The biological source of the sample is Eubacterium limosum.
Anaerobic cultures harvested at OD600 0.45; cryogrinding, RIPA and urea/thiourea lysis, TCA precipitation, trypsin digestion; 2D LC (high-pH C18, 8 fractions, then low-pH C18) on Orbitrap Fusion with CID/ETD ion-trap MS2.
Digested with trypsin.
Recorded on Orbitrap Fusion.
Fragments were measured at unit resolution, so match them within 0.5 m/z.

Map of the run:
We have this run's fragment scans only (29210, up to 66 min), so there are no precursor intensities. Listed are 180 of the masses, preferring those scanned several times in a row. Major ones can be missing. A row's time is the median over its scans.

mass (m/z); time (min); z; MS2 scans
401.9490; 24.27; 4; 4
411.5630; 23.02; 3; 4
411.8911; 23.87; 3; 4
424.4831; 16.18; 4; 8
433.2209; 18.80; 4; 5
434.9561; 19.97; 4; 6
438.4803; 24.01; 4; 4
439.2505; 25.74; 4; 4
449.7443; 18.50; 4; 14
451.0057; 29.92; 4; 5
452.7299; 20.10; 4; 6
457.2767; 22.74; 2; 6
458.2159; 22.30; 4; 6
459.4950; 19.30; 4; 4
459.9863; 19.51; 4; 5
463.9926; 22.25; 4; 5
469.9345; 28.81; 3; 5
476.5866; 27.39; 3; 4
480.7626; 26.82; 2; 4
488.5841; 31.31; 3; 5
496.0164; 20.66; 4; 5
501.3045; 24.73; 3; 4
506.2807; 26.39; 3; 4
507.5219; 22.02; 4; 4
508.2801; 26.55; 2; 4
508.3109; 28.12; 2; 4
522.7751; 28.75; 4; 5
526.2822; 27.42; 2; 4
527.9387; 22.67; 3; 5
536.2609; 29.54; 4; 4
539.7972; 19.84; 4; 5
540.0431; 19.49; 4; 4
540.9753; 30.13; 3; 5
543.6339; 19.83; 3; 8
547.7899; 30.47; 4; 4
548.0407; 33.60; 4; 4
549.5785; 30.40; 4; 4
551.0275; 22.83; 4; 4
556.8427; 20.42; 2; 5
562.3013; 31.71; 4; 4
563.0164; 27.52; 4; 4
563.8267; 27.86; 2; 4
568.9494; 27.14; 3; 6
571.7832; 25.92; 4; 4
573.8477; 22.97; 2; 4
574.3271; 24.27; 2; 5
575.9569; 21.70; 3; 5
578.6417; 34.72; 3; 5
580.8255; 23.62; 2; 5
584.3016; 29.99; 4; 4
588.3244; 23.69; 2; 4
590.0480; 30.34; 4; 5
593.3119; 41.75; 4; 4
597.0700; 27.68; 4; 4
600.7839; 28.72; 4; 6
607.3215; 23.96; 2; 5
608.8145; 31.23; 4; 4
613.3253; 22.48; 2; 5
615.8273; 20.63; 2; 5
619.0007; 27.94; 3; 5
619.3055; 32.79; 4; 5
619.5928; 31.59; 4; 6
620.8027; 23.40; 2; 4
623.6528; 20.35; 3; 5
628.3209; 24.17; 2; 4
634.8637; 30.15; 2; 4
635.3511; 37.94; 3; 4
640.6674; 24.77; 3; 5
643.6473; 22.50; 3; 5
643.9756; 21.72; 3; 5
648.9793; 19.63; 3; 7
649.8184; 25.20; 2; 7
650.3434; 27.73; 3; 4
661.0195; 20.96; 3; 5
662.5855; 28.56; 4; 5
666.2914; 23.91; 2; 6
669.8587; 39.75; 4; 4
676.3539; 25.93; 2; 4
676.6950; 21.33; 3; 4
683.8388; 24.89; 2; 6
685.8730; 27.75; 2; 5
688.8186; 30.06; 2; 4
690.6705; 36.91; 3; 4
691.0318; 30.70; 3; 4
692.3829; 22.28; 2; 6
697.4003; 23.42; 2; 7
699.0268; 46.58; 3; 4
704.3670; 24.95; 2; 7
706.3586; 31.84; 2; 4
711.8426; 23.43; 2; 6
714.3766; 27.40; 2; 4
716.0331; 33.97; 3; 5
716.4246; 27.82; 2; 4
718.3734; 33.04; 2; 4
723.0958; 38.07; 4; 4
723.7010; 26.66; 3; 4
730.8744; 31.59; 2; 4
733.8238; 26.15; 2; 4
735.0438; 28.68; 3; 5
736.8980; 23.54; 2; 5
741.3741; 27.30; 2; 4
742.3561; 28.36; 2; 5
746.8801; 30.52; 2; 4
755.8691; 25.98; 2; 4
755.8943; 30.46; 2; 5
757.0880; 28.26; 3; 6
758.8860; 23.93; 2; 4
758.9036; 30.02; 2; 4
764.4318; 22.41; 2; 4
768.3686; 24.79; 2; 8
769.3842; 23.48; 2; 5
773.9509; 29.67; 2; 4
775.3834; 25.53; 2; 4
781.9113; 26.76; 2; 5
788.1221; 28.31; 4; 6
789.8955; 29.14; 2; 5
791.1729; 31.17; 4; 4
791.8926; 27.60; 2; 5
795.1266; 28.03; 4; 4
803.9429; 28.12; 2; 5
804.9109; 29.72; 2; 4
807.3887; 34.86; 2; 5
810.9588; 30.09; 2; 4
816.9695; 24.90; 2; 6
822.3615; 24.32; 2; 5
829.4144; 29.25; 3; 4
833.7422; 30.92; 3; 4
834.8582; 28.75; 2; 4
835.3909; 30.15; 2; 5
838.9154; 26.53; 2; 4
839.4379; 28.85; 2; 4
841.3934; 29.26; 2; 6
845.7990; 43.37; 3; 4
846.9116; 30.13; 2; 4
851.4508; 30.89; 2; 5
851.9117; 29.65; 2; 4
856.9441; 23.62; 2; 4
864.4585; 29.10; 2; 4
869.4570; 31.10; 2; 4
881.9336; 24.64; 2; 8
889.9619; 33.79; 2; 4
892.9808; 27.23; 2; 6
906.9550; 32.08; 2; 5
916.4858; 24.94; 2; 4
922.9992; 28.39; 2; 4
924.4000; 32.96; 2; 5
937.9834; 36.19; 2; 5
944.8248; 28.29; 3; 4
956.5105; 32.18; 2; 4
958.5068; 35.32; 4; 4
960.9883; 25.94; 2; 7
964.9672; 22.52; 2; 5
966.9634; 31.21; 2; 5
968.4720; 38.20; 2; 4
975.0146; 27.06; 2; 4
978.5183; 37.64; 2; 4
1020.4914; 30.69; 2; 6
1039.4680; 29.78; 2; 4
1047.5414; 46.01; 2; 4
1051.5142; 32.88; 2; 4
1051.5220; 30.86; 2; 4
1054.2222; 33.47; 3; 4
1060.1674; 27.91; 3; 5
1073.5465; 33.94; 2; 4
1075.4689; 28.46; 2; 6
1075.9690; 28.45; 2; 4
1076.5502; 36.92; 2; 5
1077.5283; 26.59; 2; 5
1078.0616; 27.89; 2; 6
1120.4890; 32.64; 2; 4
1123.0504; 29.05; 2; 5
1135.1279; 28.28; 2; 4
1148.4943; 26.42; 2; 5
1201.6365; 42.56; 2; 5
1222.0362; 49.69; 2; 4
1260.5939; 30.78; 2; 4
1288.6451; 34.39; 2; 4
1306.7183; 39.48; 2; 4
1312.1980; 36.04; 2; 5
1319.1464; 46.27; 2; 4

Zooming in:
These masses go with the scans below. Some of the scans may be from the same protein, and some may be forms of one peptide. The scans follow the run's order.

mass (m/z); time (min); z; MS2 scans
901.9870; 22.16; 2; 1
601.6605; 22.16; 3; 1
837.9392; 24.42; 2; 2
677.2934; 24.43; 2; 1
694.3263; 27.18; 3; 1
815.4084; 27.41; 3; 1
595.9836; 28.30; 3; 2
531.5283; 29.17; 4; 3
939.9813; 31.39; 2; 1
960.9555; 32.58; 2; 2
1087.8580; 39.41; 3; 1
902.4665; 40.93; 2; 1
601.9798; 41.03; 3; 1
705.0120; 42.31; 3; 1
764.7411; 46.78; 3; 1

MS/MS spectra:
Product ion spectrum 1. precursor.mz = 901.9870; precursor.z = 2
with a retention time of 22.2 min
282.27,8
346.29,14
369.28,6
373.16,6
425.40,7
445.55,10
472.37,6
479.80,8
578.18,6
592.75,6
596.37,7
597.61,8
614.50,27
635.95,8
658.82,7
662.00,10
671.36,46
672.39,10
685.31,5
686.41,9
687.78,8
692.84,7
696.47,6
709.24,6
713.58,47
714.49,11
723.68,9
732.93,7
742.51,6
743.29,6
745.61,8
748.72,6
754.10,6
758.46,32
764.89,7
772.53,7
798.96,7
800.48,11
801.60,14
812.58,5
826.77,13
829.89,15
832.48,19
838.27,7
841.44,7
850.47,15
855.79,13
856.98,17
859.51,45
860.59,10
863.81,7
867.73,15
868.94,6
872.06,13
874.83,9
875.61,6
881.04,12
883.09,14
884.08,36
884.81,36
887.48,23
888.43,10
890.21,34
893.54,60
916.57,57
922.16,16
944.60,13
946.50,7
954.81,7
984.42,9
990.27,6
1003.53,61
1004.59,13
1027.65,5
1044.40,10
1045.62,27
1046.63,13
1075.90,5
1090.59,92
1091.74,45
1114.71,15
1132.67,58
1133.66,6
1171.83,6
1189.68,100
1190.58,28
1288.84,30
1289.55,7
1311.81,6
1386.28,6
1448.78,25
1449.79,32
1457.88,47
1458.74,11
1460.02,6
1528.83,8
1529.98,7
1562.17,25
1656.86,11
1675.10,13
Putative peptide: KIIC[+57.0215]VVSSGTSPEVAQK, probability 99%
Explained peaks:
346.29 → y3
596.37 → b5-H2O
614.50 → b5
635.95 → y13-H2O++
671.36 → y6
672.39 → y6 isotope
696.47 → b6-NH3
713.58 → b6
714.49 → b6 isotope
758.46 → y7
772.53 → a7
800.48 → b7
841.44 → y8-H2O
859.51 → y8
860.59 → y8 isotope
887.48 → b8
888.43 → b8 isotope
916.57 → y9
944.60 → b9
1003.53 → y10
1004.59 → y10 isotope
1027.65 → b10-H2O
1045.62 → b10
1046.63 → b10 isotope
1090.59 → y11
1091.74 → y11 isotope
1114.71 → b11-H2O
1132.67 → b11
1133.66 → b11 isotope
1189.68 → y12
1190.58 → y12 isotope
1288.84 → y13
1448.78 → y14
1457.88 → b14
1458.74 → b14 isotope
1528.83 → b15
1529.98 → b15 isotope
1656.86 → b16

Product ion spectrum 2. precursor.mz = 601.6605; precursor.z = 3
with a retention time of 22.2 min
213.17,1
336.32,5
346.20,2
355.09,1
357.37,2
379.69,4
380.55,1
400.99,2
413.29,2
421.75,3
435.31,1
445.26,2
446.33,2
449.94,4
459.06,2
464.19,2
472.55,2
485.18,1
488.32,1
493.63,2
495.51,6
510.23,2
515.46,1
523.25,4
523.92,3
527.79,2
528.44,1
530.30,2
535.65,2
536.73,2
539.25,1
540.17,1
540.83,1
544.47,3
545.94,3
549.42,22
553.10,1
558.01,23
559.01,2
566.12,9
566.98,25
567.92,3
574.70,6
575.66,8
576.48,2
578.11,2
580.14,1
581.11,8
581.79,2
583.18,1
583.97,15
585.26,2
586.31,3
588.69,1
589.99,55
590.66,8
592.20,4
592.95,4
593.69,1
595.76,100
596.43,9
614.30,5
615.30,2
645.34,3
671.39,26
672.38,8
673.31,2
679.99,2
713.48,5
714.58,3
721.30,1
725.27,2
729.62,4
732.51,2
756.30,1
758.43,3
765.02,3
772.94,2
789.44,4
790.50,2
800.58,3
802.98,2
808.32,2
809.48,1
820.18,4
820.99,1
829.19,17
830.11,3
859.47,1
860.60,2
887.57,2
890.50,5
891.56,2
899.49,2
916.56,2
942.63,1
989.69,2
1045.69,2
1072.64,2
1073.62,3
The same neutral mass as scan 1, at another charge and at about the same time. Recurring here: that scan's b5, b6, b7, y3, y6 and y7.
Putative peptide: KIIC[+57.0215]VVSSGTSPEVAQK, probability 99%
Explained peaks:
346.20 → y3
445.26 → y4
545.94 → y11++
558.01 → b11-H2O++
566.98 → b11++
596.43 → b5-H2O
614.30 → b5
671.39 → y6
672.38 → y6 isotope
679.99 → b13++
713.48 → b6
714.58 → b6 isotope
729.62 → b14++
758.43 → y7
765.02 → b15++
800.58 → b7
829.19 → b16++ or y16-H2O++

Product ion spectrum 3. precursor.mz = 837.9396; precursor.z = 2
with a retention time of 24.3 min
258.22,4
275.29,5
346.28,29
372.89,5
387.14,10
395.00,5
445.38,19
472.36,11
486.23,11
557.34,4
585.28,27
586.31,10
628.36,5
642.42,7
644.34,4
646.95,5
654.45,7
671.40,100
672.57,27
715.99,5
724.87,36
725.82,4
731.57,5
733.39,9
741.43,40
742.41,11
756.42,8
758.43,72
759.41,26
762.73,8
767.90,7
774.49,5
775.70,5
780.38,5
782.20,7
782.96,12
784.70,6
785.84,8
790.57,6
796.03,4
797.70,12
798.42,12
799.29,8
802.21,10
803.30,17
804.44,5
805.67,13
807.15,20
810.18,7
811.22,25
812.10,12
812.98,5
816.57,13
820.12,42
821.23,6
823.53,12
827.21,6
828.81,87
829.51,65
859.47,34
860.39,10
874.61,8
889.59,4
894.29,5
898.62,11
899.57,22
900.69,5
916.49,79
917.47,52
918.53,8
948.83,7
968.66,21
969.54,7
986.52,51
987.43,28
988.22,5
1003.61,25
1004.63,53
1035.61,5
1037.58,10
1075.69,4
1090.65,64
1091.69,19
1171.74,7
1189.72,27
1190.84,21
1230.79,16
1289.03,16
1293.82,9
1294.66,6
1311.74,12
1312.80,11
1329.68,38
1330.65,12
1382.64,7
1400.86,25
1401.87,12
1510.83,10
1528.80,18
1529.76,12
Against scan 1, the neutral mass is about 128.09 Da lighter. Shared peaks include scan 1's y3, y6, y7, y8, y9, y10, y11 and y12. Moved by the same mass: that scan's b5 to 486.23 (b4 here), b6 to 585.28 (b5 here), b8 to 759.41 (b7 here), b9 to 816.57 (b8 here), b11 to 1004.63 (b10 here).
Putative peptide: IIC[+57.0215]VVSSGTSPEVAQK, probability 99%
Explained peaks:
258.22 → y2-NH3
275.29 → y2
346.28 → y3
387.14 → b3
445.38 → y4
486.23 → b4
585.28 → b5
586.31 → b5 isotope
644.34 → a6
671.40 → y6
672.57 → y6 isotope
724.87 → y14++
731.57 → a7
741.43 → b7-H2O
742.41 → b7-H2O isotope
758.43 → y7
759.41 → b7
798.42 → b8-H2O
799.29 → b8-H2O isotope
816.57 → b8
828.81 → p-H2O++
859.47 → y8
860.39 → y8 isotope
889.59 → a9
899.57 → b9-H2O or y9-NH3
916.49 → y9
986.52 → b10-H2O or y10-NH3
1003.61 → y10
1004.63 → b10
1090.65 → y11
1091.69 → y11 isotope
1171.74 → y12-H2O
1189.72 → y12
1190.84 → y12 isotope
1311.74 → b13-H2O
1312.80 → b13-H2O isotope
1329.68 → b13
1330.65 → b13 isotope
1382.64 → b14-H2O
1400.86 → b14
1401.87 → b14 isotope
1510.83 → b15-H2O
1528.80 → b15
1529.76 → b15 isotope

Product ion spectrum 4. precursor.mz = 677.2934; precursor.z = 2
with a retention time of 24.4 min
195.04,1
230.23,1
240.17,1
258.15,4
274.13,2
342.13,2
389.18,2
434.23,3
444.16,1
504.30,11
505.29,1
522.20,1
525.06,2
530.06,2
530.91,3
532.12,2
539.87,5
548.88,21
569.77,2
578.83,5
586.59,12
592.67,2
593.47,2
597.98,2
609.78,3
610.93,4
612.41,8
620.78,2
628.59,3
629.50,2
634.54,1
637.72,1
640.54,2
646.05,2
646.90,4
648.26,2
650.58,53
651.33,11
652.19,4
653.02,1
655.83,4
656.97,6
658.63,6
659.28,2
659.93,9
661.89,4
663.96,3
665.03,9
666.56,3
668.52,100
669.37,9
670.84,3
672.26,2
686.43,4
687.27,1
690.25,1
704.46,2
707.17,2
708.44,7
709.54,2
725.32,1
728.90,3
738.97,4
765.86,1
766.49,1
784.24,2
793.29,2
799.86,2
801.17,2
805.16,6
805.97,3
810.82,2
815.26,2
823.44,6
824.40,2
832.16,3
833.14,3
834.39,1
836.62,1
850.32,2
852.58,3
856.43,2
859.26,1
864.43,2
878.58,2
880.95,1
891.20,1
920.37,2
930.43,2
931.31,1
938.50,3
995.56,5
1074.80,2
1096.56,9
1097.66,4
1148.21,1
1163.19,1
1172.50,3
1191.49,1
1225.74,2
Putative peptide: QETGDDGFDLEK, probability 99%
Explained peaks:
342.13 → b3-NH3
389.18 → y3
504.30 → y4
505.29 → y4 isotope
548.88 → y10++
651.33 → y5
652.19 → y5 isotope
668.52 → p-H2O++
708.44 → y6
709.54 → y6 isotope
823.44 → y7
824.40 → y7 isotope
938.50 → y8
995.56 → y9
1096.56 → y10
1097.66 → y10 isotope

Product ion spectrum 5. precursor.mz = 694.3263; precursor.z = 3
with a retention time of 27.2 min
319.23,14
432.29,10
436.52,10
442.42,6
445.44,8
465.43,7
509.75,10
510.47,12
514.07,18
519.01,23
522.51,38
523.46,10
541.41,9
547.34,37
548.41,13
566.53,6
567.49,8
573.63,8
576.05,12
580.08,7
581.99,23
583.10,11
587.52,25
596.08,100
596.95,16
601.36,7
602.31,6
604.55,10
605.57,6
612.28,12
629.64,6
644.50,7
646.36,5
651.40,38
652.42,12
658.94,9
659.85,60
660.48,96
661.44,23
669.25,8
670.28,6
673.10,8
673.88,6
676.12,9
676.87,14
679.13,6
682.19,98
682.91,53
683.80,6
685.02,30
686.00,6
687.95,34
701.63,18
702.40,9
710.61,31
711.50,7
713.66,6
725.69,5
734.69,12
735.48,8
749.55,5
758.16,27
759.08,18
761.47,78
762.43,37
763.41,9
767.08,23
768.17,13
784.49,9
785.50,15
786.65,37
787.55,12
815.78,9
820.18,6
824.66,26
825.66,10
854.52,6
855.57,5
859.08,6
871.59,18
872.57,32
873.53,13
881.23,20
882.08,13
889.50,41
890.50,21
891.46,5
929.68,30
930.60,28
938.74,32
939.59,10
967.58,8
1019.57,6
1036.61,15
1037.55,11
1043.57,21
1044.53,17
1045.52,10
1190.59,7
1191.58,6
Putative peptide: unidentified

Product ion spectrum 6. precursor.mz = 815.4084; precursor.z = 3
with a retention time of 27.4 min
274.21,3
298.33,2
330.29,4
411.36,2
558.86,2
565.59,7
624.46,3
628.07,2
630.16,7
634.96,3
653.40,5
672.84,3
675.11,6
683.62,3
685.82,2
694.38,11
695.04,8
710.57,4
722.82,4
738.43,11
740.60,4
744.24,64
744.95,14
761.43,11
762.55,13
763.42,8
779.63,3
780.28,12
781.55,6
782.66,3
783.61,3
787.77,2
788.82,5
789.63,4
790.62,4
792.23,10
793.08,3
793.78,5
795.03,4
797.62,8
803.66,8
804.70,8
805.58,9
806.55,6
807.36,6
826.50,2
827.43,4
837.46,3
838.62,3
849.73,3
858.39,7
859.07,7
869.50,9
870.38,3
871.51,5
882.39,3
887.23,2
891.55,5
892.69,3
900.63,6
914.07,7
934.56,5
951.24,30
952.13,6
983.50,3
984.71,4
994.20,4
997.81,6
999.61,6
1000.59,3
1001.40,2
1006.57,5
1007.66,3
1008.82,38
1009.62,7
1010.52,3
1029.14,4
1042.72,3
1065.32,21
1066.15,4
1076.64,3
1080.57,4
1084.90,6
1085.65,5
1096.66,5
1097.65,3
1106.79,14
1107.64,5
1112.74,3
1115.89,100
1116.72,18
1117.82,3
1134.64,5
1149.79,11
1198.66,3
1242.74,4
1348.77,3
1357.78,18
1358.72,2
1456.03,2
Putative peptide: TITLDGQHMVTIQDTHTYIEK, probability 99%
Explained peaks:
624.46 → y10++
653.40 → y5
738.43 → y19-H2O+++ or y19-NH3+++
744.24 → y19+++
858.39 → y14++
891.55 → y7
892.69 → y7 isotope
951.24 → y16++
1006.57 → y8
1007.66 → y8 isotope
1008.82 → y17++
1065.32 → y18++
1096.66 → b10
1097.65 → b10 isotope
1106.79 → y19-H2O++
1115.89 → y19++
1134.64 → y9
1149.79 → b20++
1348.77 → y11

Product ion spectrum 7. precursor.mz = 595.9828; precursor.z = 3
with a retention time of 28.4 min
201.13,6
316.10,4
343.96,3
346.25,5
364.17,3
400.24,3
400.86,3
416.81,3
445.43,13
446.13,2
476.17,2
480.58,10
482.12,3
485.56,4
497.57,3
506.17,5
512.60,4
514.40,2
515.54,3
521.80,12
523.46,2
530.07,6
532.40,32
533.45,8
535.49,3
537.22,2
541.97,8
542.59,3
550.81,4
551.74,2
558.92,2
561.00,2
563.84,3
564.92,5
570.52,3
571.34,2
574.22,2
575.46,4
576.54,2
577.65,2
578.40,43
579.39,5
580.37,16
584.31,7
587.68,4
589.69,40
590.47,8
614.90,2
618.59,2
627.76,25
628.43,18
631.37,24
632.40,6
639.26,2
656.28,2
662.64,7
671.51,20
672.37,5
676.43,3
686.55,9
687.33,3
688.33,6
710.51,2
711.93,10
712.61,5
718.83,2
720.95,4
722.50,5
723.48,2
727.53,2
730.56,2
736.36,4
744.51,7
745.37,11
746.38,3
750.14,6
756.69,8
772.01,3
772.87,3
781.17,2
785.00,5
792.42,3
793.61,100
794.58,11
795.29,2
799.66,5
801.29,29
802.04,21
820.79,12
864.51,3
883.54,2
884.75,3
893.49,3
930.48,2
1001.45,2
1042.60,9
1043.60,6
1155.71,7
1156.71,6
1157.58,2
Putative peptide: unknown

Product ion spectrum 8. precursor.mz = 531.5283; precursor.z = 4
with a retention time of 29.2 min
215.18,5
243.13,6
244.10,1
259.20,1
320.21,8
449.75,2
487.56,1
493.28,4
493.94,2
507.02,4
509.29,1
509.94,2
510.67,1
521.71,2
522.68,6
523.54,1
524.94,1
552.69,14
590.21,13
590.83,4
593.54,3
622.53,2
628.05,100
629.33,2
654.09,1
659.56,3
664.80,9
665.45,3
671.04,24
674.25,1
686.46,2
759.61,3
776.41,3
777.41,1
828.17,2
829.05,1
Putative peptide: LEIIHFNAAEAHLGPYAEK, probability 99%
Explained peaks:
215.18 → a2
243.13 → b2
552.69 → y15+++
590.21 → y16+++ or y5-NH3
593.54 → y11++
628.05 → y17+++
664.80 → b12-H2O++ or y18-H2O+++
671.04 → y18+++
828.17 → y15++

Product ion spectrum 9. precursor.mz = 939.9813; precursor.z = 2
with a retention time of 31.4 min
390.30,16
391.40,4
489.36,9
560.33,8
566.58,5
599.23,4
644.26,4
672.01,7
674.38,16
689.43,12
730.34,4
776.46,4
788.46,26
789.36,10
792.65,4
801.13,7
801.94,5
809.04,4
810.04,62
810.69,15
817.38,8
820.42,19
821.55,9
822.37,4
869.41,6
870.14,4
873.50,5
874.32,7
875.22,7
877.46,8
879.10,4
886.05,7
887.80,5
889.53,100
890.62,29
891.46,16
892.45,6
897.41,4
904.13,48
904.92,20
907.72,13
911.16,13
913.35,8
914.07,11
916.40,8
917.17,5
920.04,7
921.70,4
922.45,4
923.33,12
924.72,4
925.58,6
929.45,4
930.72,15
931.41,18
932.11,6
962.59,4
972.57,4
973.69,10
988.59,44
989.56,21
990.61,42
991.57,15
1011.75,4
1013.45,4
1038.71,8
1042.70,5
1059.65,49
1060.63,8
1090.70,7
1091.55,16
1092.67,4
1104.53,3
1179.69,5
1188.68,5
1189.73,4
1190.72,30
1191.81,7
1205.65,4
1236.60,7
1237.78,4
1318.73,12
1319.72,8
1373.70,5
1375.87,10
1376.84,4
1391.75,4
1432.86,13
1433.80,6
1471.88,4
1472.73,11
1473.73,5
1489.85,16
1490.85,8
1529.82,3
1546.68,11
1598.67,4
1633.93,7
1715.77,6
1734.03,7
Putative peptide: FIWGGQMAVTNNAVGSVK, probability 99%
Explained peaks:
390.30 → y4
391.40 → y4 isotope
489.36 → y5
560.33 → y6
674.38 → y7
689.43 → b6
788.46 → y8
789.36 → y8 isotope
810.04 → y16++
820.42 → b7
821.55 → b7 isotope
873.50 → b8-H2O
889.53 → y9
890.62 → y9 isotope
891.46 → b8
892.45 → b8 isotope
962.59 → a9
972.57 → b9-H2O
988.59 → y10
989.56 → y10 isotope
990.61 → b9
991.57 → b9 isotope
1042.70 → y11-NH3
1059.65 → y11
1060.63 → y11 isotope
1091.55 → b10
1092.67 → b10 isotope
1188.68 → b11-NH3
1189.73 → b11-NH3 isotope
1190.72 → y12
1191.81 → y12 isotope
1205.65 → b11
1318.73 → y13
1319.72 → b12
1373.70 → b13-NH3
1375.87 → y14
1376.84 → y14 isotope
1432.86 → y15
1433.80 → y15 isotope
1472.73 → b14-NH3
1473.73 → b14-NH3 isotope
1489.85 → b14
1490.85 → b14 isotope
1529.82 → b15-NH3
1546.68 → b15
1633.93 → b16

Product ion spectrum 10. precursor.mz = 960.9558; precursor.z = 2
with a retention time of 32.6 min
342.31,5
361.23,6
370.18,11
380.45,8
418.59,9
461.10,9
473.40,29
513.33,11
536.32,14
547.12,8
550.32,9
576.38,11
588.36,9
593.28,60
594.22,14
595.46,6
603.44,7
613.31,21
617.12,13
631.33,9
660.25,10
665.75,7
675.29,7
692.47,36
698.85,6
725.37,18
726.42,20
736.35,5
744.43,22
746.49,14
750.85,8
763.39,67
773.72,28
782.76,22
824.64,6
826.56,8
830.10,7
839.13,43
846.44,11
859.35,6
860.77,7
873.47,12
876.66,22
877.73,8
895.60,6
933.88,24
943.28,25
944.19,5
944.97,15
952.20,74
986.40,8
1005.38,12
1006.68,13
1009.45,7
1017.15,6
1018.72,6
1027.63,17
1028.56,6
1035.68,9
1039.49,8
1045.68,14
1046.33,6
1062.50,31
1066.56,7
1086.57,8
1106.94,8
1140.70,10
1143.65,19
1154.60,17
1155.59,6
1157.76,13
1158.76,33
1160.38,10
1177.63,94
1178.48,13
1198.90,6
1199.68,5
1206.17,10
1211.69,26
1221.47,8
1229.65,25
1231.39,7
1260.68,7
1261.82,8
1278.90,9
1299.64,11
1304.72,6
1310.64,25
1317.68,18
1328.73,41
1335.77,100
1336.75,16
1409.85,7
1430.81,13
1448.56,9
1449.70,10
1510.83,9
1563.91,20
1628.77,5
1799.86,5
Putative peptide: no peptide assigned

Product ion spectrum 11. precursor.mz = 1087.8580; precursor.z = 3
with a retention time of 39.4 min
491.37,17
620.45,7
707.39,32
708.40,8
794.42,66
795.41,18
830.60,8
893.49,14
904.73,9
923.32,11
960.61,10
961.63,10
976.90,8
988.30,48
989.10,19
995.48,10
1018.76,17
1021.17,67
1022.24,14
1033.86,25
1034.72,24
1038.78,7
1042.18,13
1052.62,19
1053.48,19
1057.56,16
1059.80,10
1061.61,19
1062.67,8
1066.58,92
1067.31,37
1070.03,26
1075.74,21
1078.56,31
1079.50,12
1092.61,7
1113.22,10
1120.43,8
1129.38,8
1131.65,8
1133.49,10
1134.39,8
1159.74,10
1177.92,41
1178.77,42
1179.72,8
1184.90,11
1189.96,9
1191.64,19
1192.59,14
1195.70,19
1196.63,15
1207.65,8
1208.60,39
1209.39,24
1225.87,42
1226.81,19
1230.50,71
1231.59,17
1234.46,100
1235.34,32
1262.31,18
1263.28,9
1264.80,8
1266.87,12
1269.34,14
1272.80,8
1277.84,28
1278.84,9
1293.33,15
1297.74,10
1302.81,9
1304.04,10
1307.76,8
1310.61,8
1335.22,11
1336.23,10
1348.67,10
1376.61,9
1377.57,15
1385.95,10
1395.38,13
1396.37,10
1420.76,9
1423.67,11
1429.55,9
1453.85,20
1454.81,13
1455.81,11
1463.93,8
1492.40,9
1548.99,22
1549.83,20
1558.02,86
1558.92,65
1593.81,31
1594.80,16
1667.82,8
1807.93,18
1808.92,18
Putative peptide: unknown

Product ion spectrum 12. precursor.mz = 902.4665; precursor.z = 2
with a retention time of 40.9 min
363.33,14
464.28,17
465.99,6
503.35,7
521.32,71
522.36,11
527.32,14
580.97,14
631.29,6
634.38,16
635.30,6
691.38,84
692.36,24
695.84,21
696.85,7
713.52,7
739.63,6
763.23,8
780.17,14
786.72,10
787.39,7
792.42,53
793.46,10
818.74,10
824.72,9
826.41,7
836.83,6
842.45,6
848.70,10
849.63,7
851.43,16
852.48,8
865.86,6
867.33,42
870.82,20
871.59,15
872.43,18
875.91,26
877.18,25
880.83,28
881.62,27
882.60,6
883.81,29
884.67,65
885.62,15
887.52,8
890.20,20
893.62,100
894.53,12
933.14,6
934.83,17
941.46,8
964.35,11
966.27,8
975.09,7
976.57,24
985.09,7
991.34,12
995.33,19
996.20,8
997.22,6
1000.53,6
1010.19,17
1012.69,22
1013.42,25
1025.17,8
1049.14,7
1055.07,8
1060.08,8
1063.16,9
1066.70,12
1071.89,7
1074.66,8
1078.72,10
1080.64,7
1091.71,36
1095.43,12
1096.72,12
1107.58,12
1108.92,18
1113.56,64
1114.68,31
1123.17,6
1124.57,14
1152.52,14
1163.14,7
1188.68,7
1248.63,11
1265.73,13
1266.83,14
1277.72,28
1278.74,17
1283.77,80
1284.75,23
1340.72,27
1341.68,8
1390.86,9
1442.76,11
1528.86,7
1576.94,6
Putative peptide: NLDALWDALTGIGTSTR, probability 99%
Explained peaks:
363.33 → y3
464.28 → y4
503.35 → y5-H2O
521.32 → y5
522.36 → y5 isotope
527.32 → b5
634.38 → y6
635.30 → y6 isotope
691.38 → y7
692.36 → y7 isotope
713.52 → b6
792.42 → y8
793.46 → y8 isotope
887.52 → y9-H2O
893.62 → p-H2O++
976.57 → y10
1012.69 → b9
1074.66 → y11-NH3
1091.71 → y11
1113.56 → b10
1114.68 → b10 isotope
1152.52 → b11-H2O
1265.73 → b12-H2O
1277.72 → y12
1278.74 → y12 isotope
1283.77 → b12
1284.75 → b12 isotope
1340.72 → b13
1341.68 → b13 isotope
1390.86 → y13
1528.86 → b15
1576.94 → y15

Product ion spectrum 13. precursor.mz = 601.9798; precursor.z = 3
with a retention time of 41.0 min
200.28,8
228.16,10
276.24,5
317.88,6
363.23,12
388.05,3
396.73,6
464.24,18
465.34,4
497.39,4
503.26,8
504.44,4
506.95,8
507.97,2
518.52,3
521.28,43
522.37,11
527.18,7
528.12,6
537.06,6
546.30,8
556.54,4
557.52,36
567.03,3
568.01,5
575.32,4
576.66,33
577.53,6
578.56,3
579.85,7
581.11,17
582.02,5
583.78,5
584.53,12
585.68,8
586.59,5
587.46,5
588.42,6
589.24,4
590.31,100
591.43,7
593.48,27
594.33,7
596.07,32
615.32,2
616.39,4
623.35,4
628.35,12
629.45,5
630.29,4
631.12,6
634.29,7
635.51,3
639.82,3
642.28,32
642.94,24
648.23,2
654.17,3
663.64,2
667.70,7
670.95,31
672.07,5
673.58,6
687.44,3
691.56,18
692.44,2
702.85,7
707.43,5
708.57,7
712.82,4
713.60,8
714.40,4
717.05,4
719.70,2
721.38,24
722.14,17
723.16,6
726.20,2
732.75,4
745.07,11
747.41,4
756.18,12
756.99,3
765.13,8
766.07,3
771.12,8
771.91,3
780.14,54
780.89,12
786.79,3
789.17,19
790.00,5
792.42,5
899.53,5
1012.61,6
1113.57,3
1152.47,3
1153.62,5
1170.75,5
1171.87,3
Same neutral mass as scan 12, in a different charge state and at about the same time. The peaks in common include that scan's b9, b10, y3, y4, y5, y6, y7 and y8.
Putative peptide: NLDALWDALTGIGTSTR, probability 99%
Explained peaks:
228.16 → b2
276.24 → y2
363.23 → y3
396.73 → y8++
464.24 → y4
465.34 → y4 isotope
503.26 → y5-H2O
506.95 → b9++
521.28 → y5
522.37 → y5 isotope
546.30 → y11++
557.52 → b10++
576.66 → b11-H2O++
596.07 → p-H2O+++
616.39 → y6-H2O
634.29 → y6
642.28 → b12++
670.95 → b13++
691.56 → y7
692.44 → y7 isotope
721.38 → b14++
756.18 → b15-H2O++
765.13 → b15++
780.14 → y15-H2O++
789.17 → y15++
792.42 → y8
899.53 → b8
1012.61 → b9
1113.57 → b10

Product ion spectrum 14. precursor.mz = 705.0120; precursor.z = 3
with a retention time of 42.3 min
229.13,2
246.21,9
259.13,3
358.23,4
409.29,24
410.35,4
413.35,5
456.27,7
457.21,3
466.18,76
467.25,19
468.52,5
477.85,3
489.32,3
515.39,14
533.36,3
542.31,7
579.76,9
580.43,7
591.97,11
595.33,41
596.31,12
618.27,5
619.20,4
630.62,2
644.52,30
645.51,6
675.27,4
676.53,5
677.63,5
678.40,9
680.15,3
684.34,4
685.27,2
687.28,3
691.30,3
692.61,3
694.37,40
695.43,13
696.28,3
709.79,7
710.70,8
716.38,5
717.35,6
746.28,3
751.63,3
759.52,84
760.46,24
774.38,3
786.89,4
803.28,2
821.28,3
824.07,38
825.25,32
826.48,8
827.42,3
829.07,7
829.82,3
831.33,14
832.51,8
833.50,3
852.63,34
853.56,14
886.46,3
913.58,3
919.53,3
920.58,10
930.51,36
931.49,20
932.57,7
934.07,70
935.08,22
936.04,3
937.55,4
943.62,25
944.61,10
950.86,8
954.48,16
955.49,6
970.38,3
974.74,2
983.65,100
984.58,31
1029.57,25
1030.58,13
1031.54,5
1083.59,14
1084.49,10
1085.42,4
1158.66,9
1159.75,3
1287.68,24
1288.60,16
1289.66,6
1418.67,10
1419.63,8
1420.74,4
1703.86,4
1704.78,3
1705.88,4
Putative peptide: not identified

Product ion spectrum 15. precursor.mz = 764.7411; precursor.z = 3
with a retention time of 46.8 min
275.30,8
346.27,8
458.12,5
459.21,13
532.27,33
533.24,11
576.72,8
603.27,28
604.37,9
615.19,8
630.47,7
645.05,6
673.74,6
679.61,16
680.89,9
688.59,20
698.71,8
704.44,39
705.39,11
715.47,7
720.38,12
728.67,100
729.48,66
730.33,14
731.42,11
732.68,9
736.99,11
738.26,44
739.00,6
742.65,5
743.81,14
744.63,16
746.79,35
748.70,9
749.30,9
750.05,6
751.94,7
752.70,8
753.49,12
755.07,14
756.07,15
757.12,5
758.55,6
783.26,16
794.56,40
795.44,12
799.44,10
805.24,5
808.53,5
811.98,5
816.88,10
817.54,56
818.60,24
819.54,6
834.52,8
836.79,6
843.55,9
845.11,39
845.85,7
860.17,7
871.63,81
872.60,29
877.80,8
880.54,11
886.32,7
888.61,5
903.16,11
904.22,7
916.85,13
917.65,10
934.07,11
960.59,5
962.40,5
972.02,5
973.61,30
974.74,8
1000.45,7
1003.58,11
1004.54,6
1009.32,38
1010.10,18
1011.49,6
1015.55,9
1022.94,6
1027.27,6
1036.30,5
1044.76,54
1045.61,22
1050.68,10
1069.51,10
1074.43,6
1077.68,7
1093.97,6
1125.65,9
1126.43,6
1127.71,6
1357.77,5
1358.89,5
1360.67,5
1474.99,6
Putative peptide: unidentified

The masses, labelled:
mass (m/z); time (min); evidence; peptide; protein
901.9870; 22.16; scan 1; KIIC[+57.0215]VVSSGTSPEVAQK; Flavodoxin family protein (A0ABT5UV26)
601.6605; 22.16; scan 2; KIIC[+57.0215]VVSSGTSPEVAQK; Flavodoxin family protein (A0ABT5UV26)
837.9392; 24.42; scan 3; IIC[+57.0215]VVSSGTSPEVAQK; Flavodoxin family protein (A0ABT5UV26)
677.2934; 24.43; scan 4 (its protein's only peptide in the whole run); QETGDDGFDLEK; ABC transporter domain-containing protein (A0AAC9W1R1) (rests on one peptide)
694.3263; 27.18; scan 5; unknown; -
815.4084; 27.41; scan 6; TITLDGQHMVTIQDTHTYIEK; Barstar family protein (A0AAC9W4N3)
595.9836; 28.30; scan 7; unknown; -
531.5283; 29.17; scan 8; LEIIHFNAAEAHLGPYAEK; Barstar family protein (A0AAC9W4N3)
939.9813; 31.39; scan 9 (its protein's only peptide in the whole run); FIWGGQMAVTNNAVGSVK; TetR family transcriptional regulator (A0AAC9QWB1) (rests on one peptide)
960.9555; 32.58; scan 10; unknown; -
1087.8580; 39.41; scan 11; unknown; -
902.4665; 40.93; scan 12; NLDALWDALTGIGTSTR; Barstar family protein (A0AAC9W4N3)
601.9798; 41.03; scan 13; NLDALWDALTGIGTSTR; Barstar family protein (A0AAC9W4N3)
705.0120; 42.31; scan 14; unknown; -
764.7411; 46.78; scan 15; unknown; -

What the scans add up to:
- Scans 1, 2 and 3: 2 peptides of Flavodoxin family protein (PTZ04_18290, A0ABT5UV26). These scans cover residues 115-131 of its 211 residues.
- Scans 6, 8, 12 and 13: 3 peptides of Barstar family protein (B2M23_18060, A0AAC9W4N3). These scans cover residues 3-23 and 34-69 of its 89 residues.